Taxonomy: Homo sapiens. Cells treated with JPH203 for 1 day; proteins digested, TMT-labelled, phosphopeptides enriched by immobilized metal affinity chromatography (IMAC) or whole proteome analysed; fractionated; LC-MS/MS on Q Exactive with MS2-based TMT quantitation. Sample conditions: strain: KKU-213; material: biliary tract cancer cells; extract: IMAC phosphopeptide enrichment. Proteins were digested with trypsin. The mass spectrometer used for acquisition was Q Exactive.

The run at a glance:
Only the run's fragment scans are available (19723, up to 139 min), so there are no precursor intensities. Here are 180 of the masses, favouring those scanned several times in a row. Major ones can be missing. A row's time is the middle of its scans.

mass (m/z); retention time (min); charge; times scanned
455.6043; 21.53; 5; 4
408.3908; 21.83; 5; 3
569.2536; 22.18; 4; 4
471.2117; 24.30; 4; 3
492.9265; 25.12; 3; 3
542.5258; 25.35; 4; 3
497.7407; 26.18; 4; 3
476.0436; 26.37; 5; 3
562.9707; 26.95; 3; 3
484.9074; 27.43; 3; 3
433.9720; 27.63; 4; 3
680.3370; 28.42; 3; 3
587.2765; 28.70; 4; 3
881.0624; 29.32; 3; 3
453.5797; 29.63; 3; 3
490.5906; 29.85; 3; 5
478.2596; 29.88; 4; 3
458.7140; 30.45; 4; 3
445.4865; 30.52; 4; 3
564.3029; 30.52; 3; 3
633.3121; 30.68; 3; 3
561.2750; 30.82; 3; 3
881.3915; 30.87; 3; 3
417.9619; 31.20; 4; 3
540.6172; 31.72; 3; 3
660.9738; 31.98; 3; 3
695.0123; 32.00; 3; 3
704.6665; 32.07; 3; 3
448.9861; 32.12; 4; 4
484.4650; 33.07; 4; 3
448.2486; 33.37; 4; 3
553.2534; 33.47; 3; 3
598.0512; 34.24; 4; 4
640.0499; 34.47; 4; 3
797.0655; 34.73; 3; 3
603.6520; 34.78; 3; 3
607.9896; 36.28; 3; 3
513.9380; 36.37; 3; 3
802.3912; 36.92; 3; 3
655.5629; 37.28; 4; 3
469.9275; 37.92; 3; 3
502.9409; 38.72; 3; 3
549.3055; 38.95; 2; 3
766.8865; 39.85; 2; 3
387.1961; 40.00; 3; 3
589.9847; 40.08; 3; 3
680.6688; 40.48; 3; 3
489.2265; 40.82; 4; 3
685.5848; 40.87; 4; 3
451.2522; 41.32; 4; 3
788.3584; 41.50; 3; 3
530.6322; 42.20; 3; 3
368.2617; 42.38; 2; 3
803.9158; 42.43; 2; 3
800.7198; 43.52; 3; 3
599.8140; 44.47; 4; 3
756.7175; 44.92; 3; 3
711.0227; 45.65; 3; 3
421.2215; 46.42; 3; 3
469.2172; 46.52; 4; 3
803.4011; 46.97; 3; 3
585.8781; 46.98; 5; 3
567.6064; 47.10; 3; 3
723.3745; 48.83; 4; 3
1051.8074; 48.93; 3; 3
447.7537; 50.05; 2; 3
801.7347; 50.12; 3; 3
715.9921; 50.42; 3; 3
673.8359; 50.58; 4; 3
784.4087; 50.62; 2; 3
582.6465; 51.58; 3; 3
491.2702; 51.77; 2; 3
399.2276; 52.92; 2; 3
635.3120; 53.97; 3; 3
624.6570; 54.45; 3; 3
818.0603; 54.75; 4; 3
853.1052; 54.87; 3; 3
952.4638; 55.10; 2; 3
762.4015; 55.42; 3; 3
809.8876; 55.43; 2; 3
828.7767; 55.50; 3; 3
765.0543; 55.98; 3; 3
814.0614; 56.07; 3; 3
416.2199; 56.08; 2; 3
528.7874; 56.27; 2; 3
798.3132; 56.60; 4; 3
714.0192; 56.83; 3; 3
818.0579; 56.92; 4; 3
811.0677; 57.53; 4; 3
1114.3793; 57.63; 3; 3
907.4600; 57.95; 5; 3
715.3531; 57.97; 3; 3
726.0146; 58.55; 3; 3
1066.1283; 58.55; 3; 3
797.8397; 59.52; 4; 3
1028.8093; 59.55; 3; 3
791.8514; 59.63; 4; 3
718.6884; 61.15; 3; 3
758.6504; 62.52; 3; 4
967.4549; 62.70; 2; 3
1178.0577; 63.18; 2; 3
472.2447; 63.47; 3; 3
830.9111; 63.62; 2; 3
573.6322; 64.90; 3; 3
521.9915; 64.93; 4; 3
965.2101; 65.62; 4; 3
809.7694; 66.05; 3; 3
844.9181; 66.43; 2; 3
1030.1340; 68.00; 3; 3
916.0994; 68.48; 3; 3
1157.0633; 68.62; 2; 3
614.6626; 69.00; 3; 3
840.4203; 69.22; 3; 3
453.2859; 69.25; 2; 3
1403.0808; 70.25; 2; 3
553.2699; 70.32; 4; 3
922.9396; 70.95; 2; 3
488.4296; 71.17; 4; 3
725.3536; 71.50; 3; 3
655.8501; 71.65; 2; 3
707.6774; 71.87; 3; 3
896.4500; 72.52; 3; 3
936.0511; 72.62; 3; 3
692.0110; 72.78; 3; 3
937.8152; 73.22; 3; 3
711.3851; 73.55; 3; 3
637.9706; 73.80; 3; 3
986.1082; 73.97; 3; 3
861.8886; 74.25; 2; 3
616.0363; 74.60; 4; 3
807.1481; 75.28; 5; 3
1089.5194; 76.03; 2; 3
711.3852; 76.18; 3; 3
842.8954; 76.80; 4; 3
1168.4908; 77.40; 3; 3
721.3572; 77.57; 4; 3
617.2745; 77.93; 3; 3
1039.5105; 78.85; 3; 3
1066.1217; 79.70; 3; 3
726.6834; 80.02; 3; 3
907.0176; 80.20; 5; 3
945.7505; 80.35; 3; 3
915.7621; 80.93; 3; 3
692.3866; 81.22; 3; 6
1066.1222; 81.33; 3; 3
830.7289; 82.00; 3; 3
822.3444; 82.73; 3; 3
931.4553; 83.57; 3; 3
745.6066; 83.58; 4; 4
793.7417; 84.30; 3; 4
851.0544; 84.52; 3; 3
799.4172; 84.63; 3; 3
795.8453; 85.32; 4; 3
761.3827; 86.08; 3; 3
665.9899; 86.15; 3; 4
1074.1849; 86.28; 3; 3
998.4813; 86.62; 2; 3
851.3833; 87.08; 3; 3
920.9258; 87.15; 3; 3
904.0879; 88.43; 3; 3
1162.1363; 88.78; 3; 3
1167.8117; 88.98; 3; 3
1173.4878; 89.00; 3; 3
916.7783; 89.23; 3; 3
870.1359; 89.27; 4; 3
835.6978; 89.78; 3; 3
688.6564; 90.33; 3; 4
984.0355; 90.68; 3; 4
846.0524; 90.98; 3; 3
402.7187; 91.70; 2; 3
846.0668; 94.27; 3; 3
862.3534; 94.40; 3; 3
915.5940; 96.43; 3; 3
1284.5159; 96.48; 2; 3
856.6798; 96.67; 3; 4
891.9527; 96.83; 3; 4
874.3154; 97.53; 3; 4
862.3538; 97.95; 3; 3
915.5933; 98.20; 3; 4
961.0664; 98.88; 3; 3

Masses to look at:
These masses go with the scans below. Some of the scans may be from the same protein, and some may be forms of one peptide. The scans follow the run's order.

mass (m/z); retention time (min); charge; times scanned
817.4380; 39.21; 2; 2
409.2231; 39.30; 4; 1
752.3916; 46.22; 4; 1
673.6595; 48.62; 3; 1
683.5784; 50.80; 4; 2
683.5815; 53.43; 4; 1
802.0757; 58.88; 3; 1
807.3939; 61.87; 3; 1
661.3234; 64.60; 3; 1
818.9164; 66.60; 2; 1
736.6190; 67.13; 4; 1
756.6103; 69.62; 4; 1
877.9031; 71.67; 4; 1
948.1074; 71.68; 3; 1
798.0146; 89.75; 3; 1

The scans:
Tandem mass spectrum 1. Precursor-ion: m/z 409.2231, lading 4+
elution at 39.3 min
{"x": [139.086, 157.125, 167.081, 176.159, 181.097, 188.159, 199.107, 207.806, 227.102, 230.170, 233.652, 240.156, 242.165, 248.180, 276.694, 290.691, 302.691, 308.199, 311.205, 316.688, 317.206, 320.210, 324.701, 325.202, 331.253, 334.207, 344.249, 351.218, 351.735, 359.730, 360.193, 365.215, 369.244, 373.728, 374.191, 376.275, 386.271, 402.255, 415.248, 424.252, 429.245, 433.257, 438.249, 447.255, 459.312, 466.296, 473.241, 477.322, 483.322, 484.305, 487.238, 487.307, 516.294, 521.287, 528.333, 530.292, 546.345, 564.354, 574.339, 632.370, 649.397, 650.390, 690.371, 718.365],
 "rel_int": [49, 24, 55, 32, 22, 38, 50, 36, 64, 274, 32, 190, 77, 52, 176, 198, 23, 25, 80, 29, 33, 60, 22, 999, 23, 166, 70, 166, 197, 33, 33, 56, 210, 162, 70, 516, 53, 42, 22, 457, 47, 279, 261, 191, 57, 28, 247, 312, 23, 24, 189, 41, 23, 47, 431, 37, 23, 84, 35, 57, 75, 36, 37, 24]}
Matched peaks:
376.275	y1 +K(tmt)
477.322	y2 +T
564.354	y3 +S
386.271	b1 +(tmt)-R
483.322	b2 +P
242.165	b2²⁺
290.691	b3²⁺ +P
374.191	b4²⁺ +S(ph)
487.238	b6²⁺ +PE
459.312	y2-H2O
546.345	y3-H2O
466.296	b2-NH3
233.652	b2-NH3²⁺
649.397	b4-H3PO4
325.202	b4-H3PO4²⁺
373.728	b5-H3PO4²⁺
438.249	b6-H3PO4²⁺
530.292	b8-H3PO4²⁺
199.107	PE-CO internal
227.102	PE internal
230.170	intact tag
Sequences that fit: {"(tmt)-RPPS(ph)PEPSTK(tmt)": "99%"}

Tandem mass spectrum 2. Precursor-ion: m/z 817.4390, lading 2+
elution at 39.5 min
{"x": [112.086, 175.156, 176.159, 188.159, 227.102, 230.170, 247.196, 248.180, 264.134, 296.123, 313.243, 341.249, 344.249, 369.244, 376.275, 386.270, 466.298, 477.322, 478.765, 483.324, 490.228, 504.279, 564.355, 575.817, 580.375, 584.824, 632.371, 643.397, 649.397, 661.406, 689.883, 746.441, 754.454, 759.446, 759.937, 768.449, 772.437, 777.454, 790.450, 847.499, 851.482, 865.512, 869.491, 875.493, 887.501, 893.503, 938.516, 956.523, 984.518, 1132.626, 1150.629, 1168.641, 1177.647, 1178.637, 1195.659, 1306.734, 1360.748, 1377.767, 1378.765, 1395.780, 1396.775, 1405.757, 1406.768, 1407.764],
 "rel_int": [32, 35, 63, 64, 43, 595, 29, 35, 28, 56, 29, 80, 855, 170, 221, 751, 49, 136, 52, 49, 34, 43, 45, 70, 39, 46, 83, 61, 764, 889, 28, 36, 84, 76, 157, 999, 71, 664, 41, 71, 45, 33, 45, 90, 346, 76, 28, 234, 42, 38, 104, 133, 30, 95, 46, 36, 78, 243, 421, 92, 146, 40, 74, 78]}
The same neutral mass as scan 1, in a different charge state and at about the same time. Recurring here: scan 1's b1, b2, y1, y2 and y3.
Matched peaks:
376.275	y1 +K(tmt)
477.322	y2 +T
564.355	y3 +S
661.406	y4 +P
790.450	y5 +E
887.501	y6 +P
386.270	b1 +(tmt)-R
483.324	b2 +P
580.375	b3 +P
643.397	y4-H2O
772.437	y5-H2O
869.491	y6-H2O
956.523	y7-H3PO4
478.765	y7-H3PO4²⁺
1150.629	y9-H3PO4
575.817	y9-H3PO4²⁺
466.298	b2-NH3
649.397	b4-H3PO4
875.493	b6-H3PO4
768.449	prec-H3PO4²⁺
227.102	PE internal
112.086	immonium R-NH3
230.170	intact tag
Sequences that fit: {"(tmt)-RPPS(ph)PEPSTK(tmt)": "99%"}

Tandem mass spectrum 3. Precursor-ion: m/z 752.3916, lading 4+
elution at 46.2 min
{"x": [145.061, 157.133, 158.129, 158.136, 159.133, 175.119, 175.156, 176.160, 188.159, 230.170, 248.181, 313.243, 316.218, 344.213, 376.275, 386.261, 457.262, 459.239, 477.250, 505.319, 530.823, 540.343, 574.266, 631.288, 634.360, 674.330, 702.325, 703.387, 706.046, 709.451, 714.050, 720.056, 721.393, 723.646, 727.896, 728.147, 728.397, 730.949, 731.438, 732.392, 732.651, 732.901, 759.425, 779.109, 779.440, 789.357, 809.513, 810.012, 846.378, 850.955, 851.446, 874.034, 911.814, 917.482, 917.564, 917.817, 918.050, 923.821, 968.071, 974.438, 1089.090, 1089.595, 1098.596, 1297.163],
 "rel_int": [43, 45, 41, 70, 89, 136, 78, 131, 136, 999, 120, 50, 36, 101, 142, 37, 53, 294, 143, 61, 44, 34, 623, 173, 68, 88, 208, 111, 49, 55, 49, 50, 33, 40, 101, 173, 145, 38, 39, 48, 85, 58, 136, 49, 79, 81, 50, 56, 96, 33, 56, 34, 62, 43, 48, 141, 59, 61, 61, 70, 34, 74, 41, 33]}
Matched peaks:
376.275	y1 +K(tmt)
505.319	y2 +E
634.360	y3 +E
721.393	y4 +S
344.213	b1 +(tmt)-N
459.239	b2 +D
574.266	b3 +N(deam)
631.288	b4 +G
702.325	b5 +A
789.357	b6 +S
846.378	b7 +G
974.438	b8 +Q
703.387	y4-H2O
530.823	y5-H2O²⁺
709.451	y6-H2O²⁺
809.513	y8-H2O²⁺
874.034	y9-H2O²⁺
968.071	y11-H3PO4²⁺
316.218	a1
674.330	a5
727.896	prec-H3PO4⁴⁺
145.061	SG internal
230.170	intact tag
728.147	prec-H3PO4⁴⁺ 13C
728.397	prec-H3PO4⁴⁺ 13C2
810.012	y8-H2O²⁺ 13C
Sequences that fit: {"(tmt)-NDN(deam)GASGQT(ph)SESIK(tmt)K(tmt)SEEK(tmt)": "90%"}

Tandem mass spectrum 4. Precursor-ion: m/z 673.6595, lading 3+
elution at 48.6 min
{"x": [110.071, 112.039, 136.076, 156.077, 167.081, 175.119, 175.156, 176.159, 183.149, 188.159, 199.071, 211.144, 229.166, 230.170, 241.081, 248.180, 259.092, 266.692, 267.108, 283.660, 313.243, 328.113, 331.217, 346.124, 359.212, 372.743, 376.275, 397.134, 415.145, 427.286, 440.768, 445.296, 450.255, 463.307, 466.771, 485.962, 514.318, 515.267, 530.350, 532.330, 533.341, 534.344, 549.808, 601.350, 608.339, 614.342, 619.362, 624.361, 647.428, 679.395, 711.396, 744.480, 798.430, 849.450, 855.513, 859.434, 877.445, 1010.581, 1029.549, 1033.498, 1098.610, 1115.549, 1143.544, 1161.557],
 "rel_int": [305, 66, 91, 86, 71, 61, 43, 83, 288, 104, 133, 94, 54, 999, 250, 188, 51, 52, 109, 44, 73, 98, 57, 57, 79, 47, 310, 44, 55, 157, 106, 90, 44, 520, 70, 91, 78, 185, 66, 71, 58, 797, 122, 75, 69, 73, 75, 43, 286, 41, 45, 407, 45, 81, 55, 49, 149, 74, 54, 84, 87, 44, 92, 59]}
Matched peaks:
376.275	y1 +K(tmt)
266.692	y2²⁺ +R
466.771	y6²⁺
359.212	b1 +(tmt)-E
1098.610	y8-H3PO4
549.808	y8-H3PO4²⁺
515.267	b3-H3PO4
331.217	a1
230.170	intact tag
Sequences that fit: {"(tmt)-ESS(ph)PIPS(ph)PTSDRK(tmt)": "65%", "(tmt)-ES(ph)SPIPS(ph)PTSDRK(tmt)": "20%"}

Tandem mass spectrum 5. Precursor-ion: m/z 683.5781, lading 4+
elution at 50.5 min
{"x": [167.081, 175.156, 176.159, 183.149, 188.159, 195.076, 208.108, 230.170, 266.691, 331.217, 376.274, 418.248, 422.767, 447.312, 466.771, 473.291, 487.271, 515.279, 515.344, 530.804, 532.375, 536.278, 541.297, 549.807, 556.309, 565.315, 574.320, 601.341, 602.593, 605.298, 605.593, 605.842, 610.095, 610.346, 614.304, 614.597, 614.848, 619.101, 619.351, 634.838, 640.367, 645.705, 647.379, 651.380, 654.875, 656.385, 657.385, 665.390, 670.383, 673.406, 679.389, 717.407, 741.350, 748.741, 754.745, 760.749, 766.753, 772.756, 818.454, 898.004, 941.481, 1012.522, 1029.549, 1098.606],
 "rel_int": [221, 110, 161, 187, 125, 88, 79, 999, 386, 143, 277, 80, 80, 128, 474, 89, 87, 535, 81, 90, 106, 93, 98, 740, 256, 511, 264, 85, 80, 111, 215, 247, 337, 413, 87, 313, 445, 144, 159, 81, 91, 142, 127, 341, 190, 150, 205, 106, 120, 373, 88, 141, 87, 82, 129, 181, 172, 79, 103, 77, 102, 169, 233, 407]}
Matched peaks:
376.274	y1 +K(tmt)
532.375	y2 +R
266.691	y2²⁺
466.771	y6²⁺
331.217	b1 +(tmt)-T
418.248	b2 +S
536.278	b5²⁺ +S(ph)K(tmt)E
515.344	y2-NH3
717.407	y4-NH3
818.454	y5-NH3
1098.606	y8-H3PO4
549.807	y8-H3PO4²⁺
654.875	y10-H3PO4²⁺
487.271	b3-H3PO4
422.767	b4-H3PO4²⁺
530.804	b6-H3PO4²⁺
614.304	b7-H3PO4²⁺
230.170	intact tag
Sequences that fit: {"(tmt)-TSS(ph)K(tmt)ESS(ph)PIPS(ph)PTSDRK(tmt)": "85%", "(tmt)-TS(ph)SK(tmt)ESS(ph)PIPS(ph)PTSDRK(tmt)": "10%"}

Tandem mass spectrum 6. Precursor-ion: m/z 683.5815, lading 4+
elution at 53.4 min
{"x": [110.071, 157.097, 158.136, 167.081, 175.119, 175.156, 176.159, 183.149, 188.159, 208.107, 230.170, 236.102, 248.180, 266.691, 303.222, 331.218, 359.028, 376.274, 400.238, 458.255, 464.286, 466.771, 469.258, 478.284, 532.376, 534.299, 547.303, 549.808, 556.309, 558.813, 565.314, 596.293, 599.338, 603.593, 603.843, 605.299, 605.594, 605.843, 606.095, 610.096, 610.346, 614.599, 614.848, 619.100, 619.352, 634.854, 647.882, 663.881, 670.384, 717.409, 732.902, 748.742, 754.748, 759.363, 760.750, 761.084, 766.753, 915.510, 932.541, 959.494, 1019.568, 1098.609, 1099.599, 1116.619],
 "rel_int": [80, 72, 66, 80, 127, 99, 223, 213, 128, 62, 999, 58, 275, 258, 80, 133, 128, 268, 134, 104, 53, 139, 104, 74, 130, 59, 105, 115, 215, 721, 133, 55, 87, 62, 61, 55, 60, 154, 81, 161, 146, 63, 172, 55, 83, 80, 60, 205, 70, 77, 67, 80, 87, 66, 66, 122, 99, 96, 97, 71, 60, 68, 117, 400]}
Matched peaks:
376.274	y1 +K(tmt)
532.376	y2 +R
266.691	y2²⁺
932.541	y6
466.771	y6²⁺
1019.568	y7 +S
1116.619	y8 +P
558.813	y8²⁺
663.881	y10²⁺ +PI
331.218	b1 +(tmt)-T
717.409	y4-NH3
915.510	y6-NH3
458.255	y6-NH3²⁺
1098.609	y8-H2O
1099.599	y8-NH3
549.808	y8-H2O²⁺
400.238	b2-H3PO4
303.222	a1
230.170	intact tag
Sequences that fit: {"(tmt)-TS(ph)S(ph)K(tmt)ESS(ph)PIPSPTSDRK(tmt)": "40%", "(tmt)-TS(ph)SK(tmt)ES(ph)S(ph)PIPSPTSDRK(tmt)": "35%", "(tmt)-TSS(ph)K(tmt)ES(ph)S(ph)PIPSPTSDRK(tmt)": "10%", "(tmt)-TS(ph)S(ph)K(tmt)ES(ph)SPIPSPTSDRK(tmt)": "10%"}

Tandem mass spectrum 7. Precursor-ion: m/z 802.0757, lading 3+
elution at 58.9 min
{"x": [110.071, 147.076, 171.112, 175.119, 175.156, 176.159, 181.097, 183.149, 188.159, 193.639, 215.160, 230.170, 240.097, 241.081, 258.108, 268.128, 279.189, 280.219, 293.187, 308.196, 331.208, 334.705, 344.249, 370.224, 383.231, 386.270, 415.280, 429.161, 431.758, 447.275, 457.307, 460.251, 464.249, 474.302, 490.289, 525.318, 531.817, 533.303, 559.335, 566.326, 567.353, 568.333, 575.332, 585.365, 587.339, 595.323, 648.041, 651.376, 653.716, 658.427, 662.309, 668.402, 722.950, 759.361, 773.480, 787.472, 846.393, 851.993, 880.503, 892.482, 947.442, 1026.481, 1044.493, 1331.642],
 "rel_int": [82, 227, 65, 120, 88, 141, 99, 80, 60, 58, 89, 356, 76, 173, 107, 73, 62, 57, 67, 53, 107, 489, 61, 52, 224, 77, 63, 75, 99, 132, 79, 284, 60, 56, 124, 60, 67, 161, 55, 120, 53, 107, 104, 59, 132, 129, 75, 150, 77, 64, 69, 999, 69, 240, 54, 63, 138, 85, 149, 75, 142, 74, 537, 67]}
Matched peaks:
175.119	y1 +R
331.208	y3 +VG
460.251	y4 +E
662.309	y6 +SD
759.361	y7 +P
846.393	y8 +S
947.442	y9 +T
1044.493	y10 +P
1331.642	y13 +SSL
386.270	b1 +(tmt)-R
193.639	b1²⁺
457.307	b2 +A
585.365	b3 +Q
293.187	b3²⁺
1026.481	y10-H2O
567.353	b3-H2O
568.333	b3-NH3
668.402	b4-H3PO4
334.705	b4-H3PO4²⁺
383.231	b5-H3PO4²⁺
431.758	b6-H3PO4²⁺
531.817	b8-H3PO4²⁺
575.332	b9-H3PO4²⁺
308.196	PPI internal
429.161	PSDE internal
230.170	intact tag
Sequences that fit: {"(tmt)-RAQT(ph)PPISSLPTSPSDEVGR": "99%"}

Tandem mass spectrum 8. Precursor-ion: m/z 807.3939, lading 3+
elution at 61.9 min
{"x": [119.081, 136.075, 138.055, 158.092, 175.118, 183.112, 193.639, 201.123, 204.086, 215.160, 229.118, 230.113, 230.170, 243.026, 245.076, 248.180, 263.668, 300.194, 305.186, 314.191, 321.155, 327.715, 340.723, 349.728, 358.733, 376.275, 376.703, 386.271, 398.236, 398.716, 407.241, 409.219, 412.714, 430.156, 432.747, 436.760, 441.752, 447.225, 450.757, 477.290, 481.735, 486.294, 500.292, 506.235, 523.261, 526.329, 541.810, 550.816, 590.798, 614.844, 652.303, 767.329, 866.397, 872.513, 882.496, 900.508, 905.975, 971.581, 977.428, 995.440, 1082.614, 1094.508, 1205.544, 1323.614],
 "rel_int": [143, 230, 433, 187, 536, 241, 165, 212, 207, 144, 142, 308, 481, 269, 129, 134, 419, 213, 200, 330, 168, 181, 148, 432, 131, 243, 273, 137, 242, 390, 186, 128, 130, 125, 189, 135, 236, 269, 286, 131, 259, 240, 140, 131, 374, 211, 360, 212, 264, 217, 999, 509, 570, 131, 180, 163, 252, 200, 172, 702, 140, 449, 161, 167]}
Matched peaks:
175.118	y1 +R
409.219	y3 +AY
523.261	y4 +N
652.303	y5 +E
767.329	y6 +D
866.397	y7 +V
995.440	y8 +E
1094.508	y9 +V
1323.614	y11 +TQ
386.271	b1 +(tmt)-R
193.639	b1²⁺
412.714	b5²⁺
158.092	y1-NH3
321.155	y2-NH3
506.235	y4-NH3
977.428	y8-H2O
1205.544	y10-NH3
526.329	b3-H3PO4
263.668	b3-H3PO4²⁺
314.191	b4-H3PO4²⁺
407.241	b6-H3PO4²⁺
447.225	b6-H2O²⁺
900.508	b7-H3PO4
450.757	b7-H3PO4²⁺
500.292	b8-H3PO4²⁺
550.816	b9-H3PO4²⁺
590.798	b9-H2O²⁺
614.844	b10-H3PO4²⁺
183.112	TV-H2O internal
201.123	TV internal
229.118	VE internal
230.113	TQ internal
245.076	DE internal
430.156	DENA internal
136.075	immonium Y
230.170	intact tag
Sequences that fit: {"(tmt)-RAS(ph)TVSSVTQVEVDENAYR": "95%"}

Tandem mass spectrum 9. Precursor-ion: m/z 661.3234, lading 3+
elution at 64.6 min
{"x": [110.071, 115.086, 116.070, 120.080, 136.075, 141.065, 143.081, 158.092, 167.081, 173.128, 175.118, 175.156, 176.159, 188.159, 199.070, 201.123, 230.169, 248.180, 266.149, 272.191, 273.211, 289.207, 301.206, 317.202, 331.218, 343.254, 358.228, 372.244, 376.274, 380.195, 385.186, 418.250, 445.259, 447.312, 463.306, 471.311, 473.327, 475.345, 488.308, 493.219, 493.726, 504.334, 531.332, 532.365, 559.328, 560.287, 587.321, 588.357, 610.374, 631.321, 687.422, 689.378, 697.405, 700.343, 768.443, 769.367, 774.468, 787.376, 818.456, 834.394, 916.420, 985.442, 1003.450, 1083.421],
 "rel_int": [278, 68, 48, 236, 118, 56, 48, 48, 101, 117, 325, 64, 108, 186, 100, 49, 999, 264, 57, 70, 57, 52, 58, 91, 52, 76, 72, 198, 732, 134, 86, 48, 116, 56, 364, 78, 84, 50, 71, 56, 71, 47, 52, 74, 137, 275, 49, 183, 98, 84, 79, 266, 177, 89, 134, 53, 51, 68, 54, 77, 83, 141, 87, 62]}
Matched peaks:
376.274	y1 +K(tmt)
463.306	y2 +S
610.374	y3 +F
697.405	y4 +S
768.443	y5 +A
331.218	b1 +(tmt)-T
445.259	b2 +N
560.287	b3 +D
631.321	b4 +A
700.343	b5-H3PO4
787.376	b6-H3PO4
916.420	b7-H3PO4
1003.450	b8-H3PO4
1083.421	b8-H2O
120.080	immonium F
230.169	intact tag
Sequences that fit: {"(tmt)-TNDAS(ph)SESIASFSK(tmt)": "70%", "(tmt)-TNDASS(ph)ESIASFSK(tmt)": "25%"}

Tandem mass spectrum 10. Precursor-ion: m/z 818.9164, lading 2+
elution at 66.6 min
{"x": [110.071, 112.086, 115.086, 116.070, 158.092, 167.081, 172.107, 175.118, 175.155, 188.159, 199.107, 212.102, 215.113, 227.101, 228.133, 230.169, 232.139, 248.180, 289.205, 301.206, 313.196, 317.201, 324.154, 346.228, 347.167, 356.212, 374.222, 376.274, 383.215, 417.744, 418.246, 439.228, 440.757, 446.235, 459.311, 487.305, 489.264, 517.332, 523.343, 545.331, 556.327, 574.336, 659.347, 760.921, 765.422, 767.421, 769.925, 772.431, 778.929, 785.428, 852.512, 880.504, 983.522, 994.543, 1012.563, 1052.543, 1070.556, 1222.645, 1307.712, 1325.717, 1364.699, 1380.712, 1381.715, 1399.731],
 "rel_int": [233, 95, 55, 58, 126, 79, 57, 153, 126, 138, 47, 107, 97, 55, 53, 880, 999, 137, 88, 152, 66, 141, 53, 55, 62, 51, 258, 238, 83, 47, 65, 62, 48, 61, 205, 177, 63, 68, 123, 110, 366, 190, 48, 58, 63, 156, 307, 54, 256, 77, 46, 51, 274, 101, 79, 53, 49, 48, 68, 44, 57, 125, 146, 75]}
Matched peaks:
175.118	y1 +R
232.139	y2 +G
347.167	y3 +D
446.235	y4 +V
659.347	y6 +NV
772.431	y7 +L
983.522	y9 +PN
317.201	b1 +(tmt)-S
374.222	b2 +G
487.305	b3 +I
158.092	y1-NH3
215.113	y2-NH3
1052.543	y10-H3PO4
1222.645	y12-H3PO4
356.212	b2-H2O
556.327	b4-H3PO4
767.421	b6-H3PO4
880.504	b7-H3PO4
994.543	b8-H3PO4
1307.712	b11-H3PO4
289.205	a1
346.228	a2
459.311	a3
769.925	prec-H3PO4²⁺
212.102	PN internal
228.133	NL internal
439.228	PNLN internal
112.086	immonium R-NH3
230.169	intact tag
Sequences that fit: {"(tmt)-SGIS(ph)PNLNVVDGR": "99%"}

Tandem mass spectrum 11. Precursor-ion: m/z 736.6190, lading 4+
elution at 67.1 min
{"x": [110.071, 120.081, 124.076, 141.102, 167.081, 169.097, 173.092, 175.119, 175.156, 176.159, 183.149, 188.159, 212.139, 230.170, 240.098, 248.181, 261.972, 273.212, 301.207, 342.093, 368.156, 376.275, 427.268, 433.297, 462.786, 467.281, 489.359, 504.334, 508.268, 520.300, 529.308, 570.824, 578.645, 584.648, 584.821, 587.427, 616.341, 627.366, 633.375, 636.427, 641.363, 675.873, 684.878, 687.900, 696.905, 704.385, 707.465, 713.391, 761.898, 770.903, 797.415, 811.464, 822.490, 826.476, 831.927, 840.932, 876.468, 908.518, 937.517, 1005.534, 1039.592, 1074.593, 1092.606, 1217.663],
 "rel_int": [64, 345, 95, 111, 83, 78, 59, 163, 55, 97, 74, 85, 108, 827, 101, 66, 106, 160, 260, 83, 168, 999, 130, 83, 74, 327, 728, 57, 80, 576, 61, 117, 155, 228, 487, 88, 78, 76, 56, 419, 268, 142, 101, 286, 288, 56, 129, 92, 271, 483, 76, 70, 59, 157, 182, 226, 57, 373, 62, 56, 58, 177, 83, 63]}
Matched peaks:
376.275	y1 +K(tmt)
489.359	y2 +I
636.427	y3 +F
707.465	y4 +A
822.490	y5 +D
937.517	y6 +D
587.427	b1 +(tmt)-K(tmt)
427.268	b3²⁺ +HE
462.786	b4²⁺ +A
1039.592	b5 +D
520.300	b5²⁺
584.821	b6²⁺ +E
641.363	b7²⁺ +L
675.873	b8-H3PO4²⁺
704.385	b9-H3PO4²⁺
761.898	b10-H3PO4²⁺
797.415	b11-H3PO4²⁺
840.932	b12-H3PO4²⁺
110.071	immonium H
120.081	immonium F
230.170	intact tag
Sequences that fit: {"(tmt)-K(tmt)HEADELS(ph)GDASVEDDAFIK(tmt)": "70%", "(tmt)-K(tmt)HEADELSGDAS(ph)VEDDAFIK(tmt)": "25%"}

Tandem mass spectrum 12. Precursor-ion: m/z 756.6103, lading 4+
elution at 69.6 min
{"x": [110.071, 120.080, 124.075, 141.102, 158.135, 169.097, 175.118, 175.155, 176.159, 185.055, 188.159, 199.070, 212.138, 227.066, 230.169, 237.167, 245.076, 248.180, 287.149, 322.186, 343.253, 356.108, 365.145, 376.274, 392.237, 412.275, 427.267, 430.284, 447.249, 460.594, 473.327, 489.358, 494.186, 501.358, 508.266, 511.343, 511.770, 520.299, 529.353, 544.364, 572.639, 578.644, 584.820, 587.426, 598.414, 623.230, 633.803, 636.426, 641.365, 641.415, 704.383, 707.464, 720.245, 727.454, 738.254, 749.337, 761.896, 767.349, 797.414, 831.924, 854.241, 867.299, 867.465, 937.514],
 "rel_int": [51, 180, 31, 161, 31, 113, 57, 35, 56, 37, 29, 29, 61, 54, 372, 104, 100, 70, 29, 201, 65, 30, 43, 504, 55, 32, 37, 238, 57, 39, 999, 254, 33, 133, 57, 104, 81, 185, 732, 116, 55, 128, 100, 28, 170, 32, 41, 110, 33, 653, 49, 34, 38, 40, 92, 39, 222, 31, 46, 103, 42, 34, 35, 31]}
Matched peaks:
376.274	y1 +K(tmt)
489.358	y2 +I
636.426	y3 +F
707.464	y4 +A
937.514	y6 +DD
587.426	b1 +(tmt)-K(tmt)
427.267	b3²⁺ +HE
520.299	b5²⁺ +AD
584.820	b6²⁺ +E
641.365	b7²⁺ +L
704.383	b9-H3PO4²⁺
761.896	b10-H3PO4²⁺
797.414	b11-H3PO4²⁺
110.071	immonium H
120.080	immonium F
230.169	intact tag
Sequences that fit: {"(tmt)-K(tmt)HEADELS(ph)GDAS(ph)VEDDAFIK(tmt)": "99%"}

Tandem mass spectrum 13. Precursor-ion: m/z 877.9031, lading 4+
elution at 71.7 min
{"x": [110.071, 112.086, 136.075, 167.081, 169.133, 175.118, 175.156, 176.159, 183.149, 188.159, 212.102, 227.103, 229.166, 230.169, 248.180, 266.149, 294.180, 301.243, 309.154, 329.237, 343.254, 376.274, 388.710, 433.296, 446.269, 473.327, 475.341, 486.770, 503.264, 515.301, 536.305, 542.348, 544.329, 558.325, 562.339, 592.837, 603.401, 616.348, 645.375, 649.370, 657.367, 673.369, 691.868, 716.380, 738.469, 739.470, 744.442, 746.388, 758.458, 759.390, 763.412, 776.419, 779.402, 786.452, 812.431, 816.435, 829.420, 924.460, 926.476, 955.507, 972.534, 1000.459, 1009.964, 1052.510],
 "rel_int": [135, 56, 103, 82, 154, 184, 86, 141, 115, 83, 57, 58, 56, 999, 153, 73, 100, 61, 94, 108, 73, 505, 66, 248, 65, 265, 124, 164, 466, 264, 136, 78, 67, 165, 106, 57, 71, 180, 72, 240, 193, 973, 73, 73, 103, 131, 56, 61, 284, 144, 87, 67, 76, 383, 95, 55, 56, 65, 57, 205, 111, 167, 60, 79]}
Matched peaks:
175.118	y1 +R
776.419	y6
388.710	y6²⁺
972.534	y8 +PV
486.770	y8²⁺
536.305	y9²⁺ +V
657.367	y11²⁺ +LE
779.402	y13²⁺ +ED
329.237	b1 +(tmt)-V
515.301	b3 +AD
558.325	b7²⁺
759.390	y6-NH3
955.507	y8-NH3
1000.459	y17-H3PO4²⁺
592.837	b8-H3PO4²⁺
301.243	a1
294.180	PVP internal
544.329	DAK(tmt) internal
112.086	immonium R-NH3
230.169	intact tag
Sequences that fit: {"(tmt)-VADAK(tmt)GDS(ph)ES(ph)EEDEDLEVPVPSRFNR": "90%"}

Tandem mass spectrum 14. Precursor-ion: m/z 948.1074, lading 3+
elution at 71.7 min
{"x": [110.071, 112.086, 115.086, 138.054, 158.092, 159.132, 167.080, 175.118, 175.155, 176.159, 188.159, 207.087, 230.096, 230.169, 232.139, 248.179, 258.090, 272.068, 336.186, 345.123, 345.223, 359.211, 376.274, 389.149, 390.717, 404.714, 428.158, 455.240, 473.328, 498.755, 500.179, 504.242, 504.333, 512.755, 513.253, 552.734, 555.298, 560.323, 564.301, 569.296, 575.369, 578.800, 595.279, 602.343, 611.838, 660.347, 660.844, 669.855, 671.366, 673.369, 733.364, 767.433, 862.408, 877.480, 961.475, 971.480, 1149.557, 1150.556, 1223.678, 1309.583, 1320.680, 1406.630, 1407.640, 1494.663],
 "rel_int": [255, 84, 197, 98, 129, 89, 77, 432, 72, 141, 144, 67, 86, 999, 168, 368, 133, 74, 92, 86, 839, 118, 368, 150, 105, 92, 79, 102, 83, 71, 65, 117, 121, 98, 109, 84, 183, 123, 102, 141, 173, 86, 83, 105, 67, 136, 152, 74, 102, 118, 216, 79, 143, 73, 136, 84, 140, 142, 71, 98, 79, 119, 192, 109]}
Matched peaks:
175.118	y1 +R
232.139	y2 +G
345.223	y3 +L
733.364	y6 +C(cam)LD
862.408	y7 +E
961.475	y8 +V
1149.557	y10 +ST
1309.583	y11 +C(cam)
1406.630	y12 +P
359.211	b1 +(tmt)-E
602.343	b3 +SR
158.092	y1-NH3
671.366	b4-H3PO4
336.186	b4-H3PO4²⁺
404.714	b5-H3PO4²⁺
512.755	b7-H3PO4²⁺
552.734	b7-H2O²⁺
569.296	b8-H3PO4²⁺
345.123	SPC(cam) internal
389.149	VEC(cam) internal
110.071	immonium H
112.086	immonium R-NH3
230.169	intact tag
513.253	b7-H3PO4²⁺ 13C
1150.556	y10 13C
1407.640	y12 13C
Sequences that fit: {"(tmt)-ESRS(ph)HESLLSPC(cam)STVEC(cam)LDLGR picked at isotope +1": "95%"}

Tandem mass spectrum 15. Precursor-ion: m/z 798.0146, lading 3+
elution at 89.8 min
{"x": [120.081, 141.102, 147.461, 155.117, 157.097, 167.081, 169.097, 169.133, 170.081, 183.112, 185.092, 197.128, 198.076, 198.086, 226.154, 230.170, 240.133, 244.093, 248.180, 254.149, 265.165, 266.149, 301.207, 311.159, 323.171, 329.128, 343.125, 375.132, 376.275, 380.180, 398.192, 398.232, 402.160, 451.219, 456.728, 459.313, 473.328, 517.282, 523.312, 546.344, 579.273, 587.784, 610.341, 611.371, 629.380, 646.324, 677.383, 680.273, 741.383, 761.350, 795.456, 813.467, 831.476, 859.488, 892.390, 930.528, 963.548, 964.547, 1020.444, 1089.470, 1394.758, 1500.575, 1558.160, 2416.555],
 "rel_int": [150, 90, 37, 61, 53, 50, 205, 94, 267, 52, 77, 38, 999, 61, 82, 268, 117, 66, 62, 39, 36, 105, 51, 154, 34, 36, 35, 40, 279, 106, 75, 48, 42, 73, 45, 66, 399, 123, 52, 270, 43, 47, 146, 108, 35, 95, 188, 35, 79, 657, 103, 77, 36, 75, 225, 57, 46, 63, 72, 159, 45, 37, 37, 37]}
Matched peaks:
376.275	y1 +K(tmt)
523.312	y2 +M(ox)
610.341	y3 +S
741.383	y4 +M
301.207	b1 +(tmt)-A
517.282	b3 +TD
646.324	b4 +E
761.350	b5 +D
892.390	b6 +M
1020.444	b7 +Q
459.313	y2-CH4SO
546.344	y3-CH4SO
677.383	y4-CH4SO
1089.470	b8-H3PO4
375.132	DMQ internal
230.170	intact tag
Sequences that fit: {"(tmt)-ATDEDMQS(ph)LAS(ph)LMSM(ox)K(tmt)": "99%"}

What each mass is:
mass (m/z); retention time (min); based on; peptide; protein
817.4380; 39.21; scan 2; (tmt)-RPPS(ph)PEPSTK(tmt); SPTBN1
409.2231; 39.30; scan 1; (tmt)-RPPS(ph)PEPSTK(tmt); SPTBN1
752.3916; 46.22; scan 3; (tmt)-NDN(deam)GASGQT(ph)SESIK(tmt)K(tmt)SEEK(tmt); SLTM
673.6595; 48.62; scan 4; (tmt)-ESS(ph)PIPS(ph)PTSDRK(tmt) (site uncertain); SPTBN1
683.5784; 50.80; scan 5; (tmt)-TSS(ph)K(tmt)ESS(ph)PIPS(ph)PTSDRK(tmt) (site uncertain); SPTBN1
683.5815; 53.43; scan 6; (tmt)-TS(ph)S(ph)K(tmt)ESS(ph)PIPSPTSDRK(tmt) (site uncertain); SPTBN1
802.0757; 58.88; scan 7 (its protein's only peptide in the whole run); (tmt)-RAQT(ph)PPISSLPTSPSDEVGR; HERC1 (rests on one peptide)
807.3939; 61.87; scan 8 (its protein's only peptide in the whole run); (tmt)-RAS(ph)TVSSVTQVEVDENAYR; NET1 (rests on one peptide)
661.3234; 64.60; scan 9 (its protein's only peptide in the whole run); (tmt)-TNDAS(ph)SESIASFSK(tmt) (site uncertain); STRADA (rests on one peptide)
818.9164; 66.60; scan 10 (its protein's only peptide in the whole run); (tmt)-SGIS(ph)PNLNVVDGR; SASS6 (rests on one peptide)
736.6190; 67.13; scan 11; (tmt)-K(tmt)HEADELS(ph)GDASVEDDAFIK(tmt) (site uncertain); SLTM
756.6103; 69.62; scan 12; (tmt)-K(tmt)HEADELS(ph)GDAS(ph)VEDDAFIK(tmt); SLTM
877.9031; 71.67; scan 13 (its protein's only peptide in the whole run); (tmt)-VADAK(tmt)GDS(ph)ES(ph)EEDEDLEVPVPSRFNR; PRKAR2A (rests on one peptide)
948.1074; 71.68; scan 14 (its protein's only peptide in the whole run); (tmt)-ESRS(ph)HESLLSPC(cam)STVEC(cam)LDLGR picked at isotope +1; RASAL2 (or a close relative) (rests on one peptide)
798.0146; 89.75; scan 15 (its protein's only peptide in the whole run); (tmt)-ATDEDMQS(ph)LAS(ph)LMSM(ox)K(tmt); EHBP1 (rests on one peptide)

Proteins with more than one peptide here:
- Scans 1, 2, 4, 5 and 6: 3 peptides of Spectrin beta chain, non-erythrocytic 1 (SPTBN1, Q01082). These scans cover residues 2099-2108 and 2159-2175 of its 2364 residues.
- Scans 3, 11 and 12: 2 peptides of SAFB-like transcription modulator (SLTM, Q9NWH9). These scans cover residues 86-105 and 528-546 of its 1034 residues.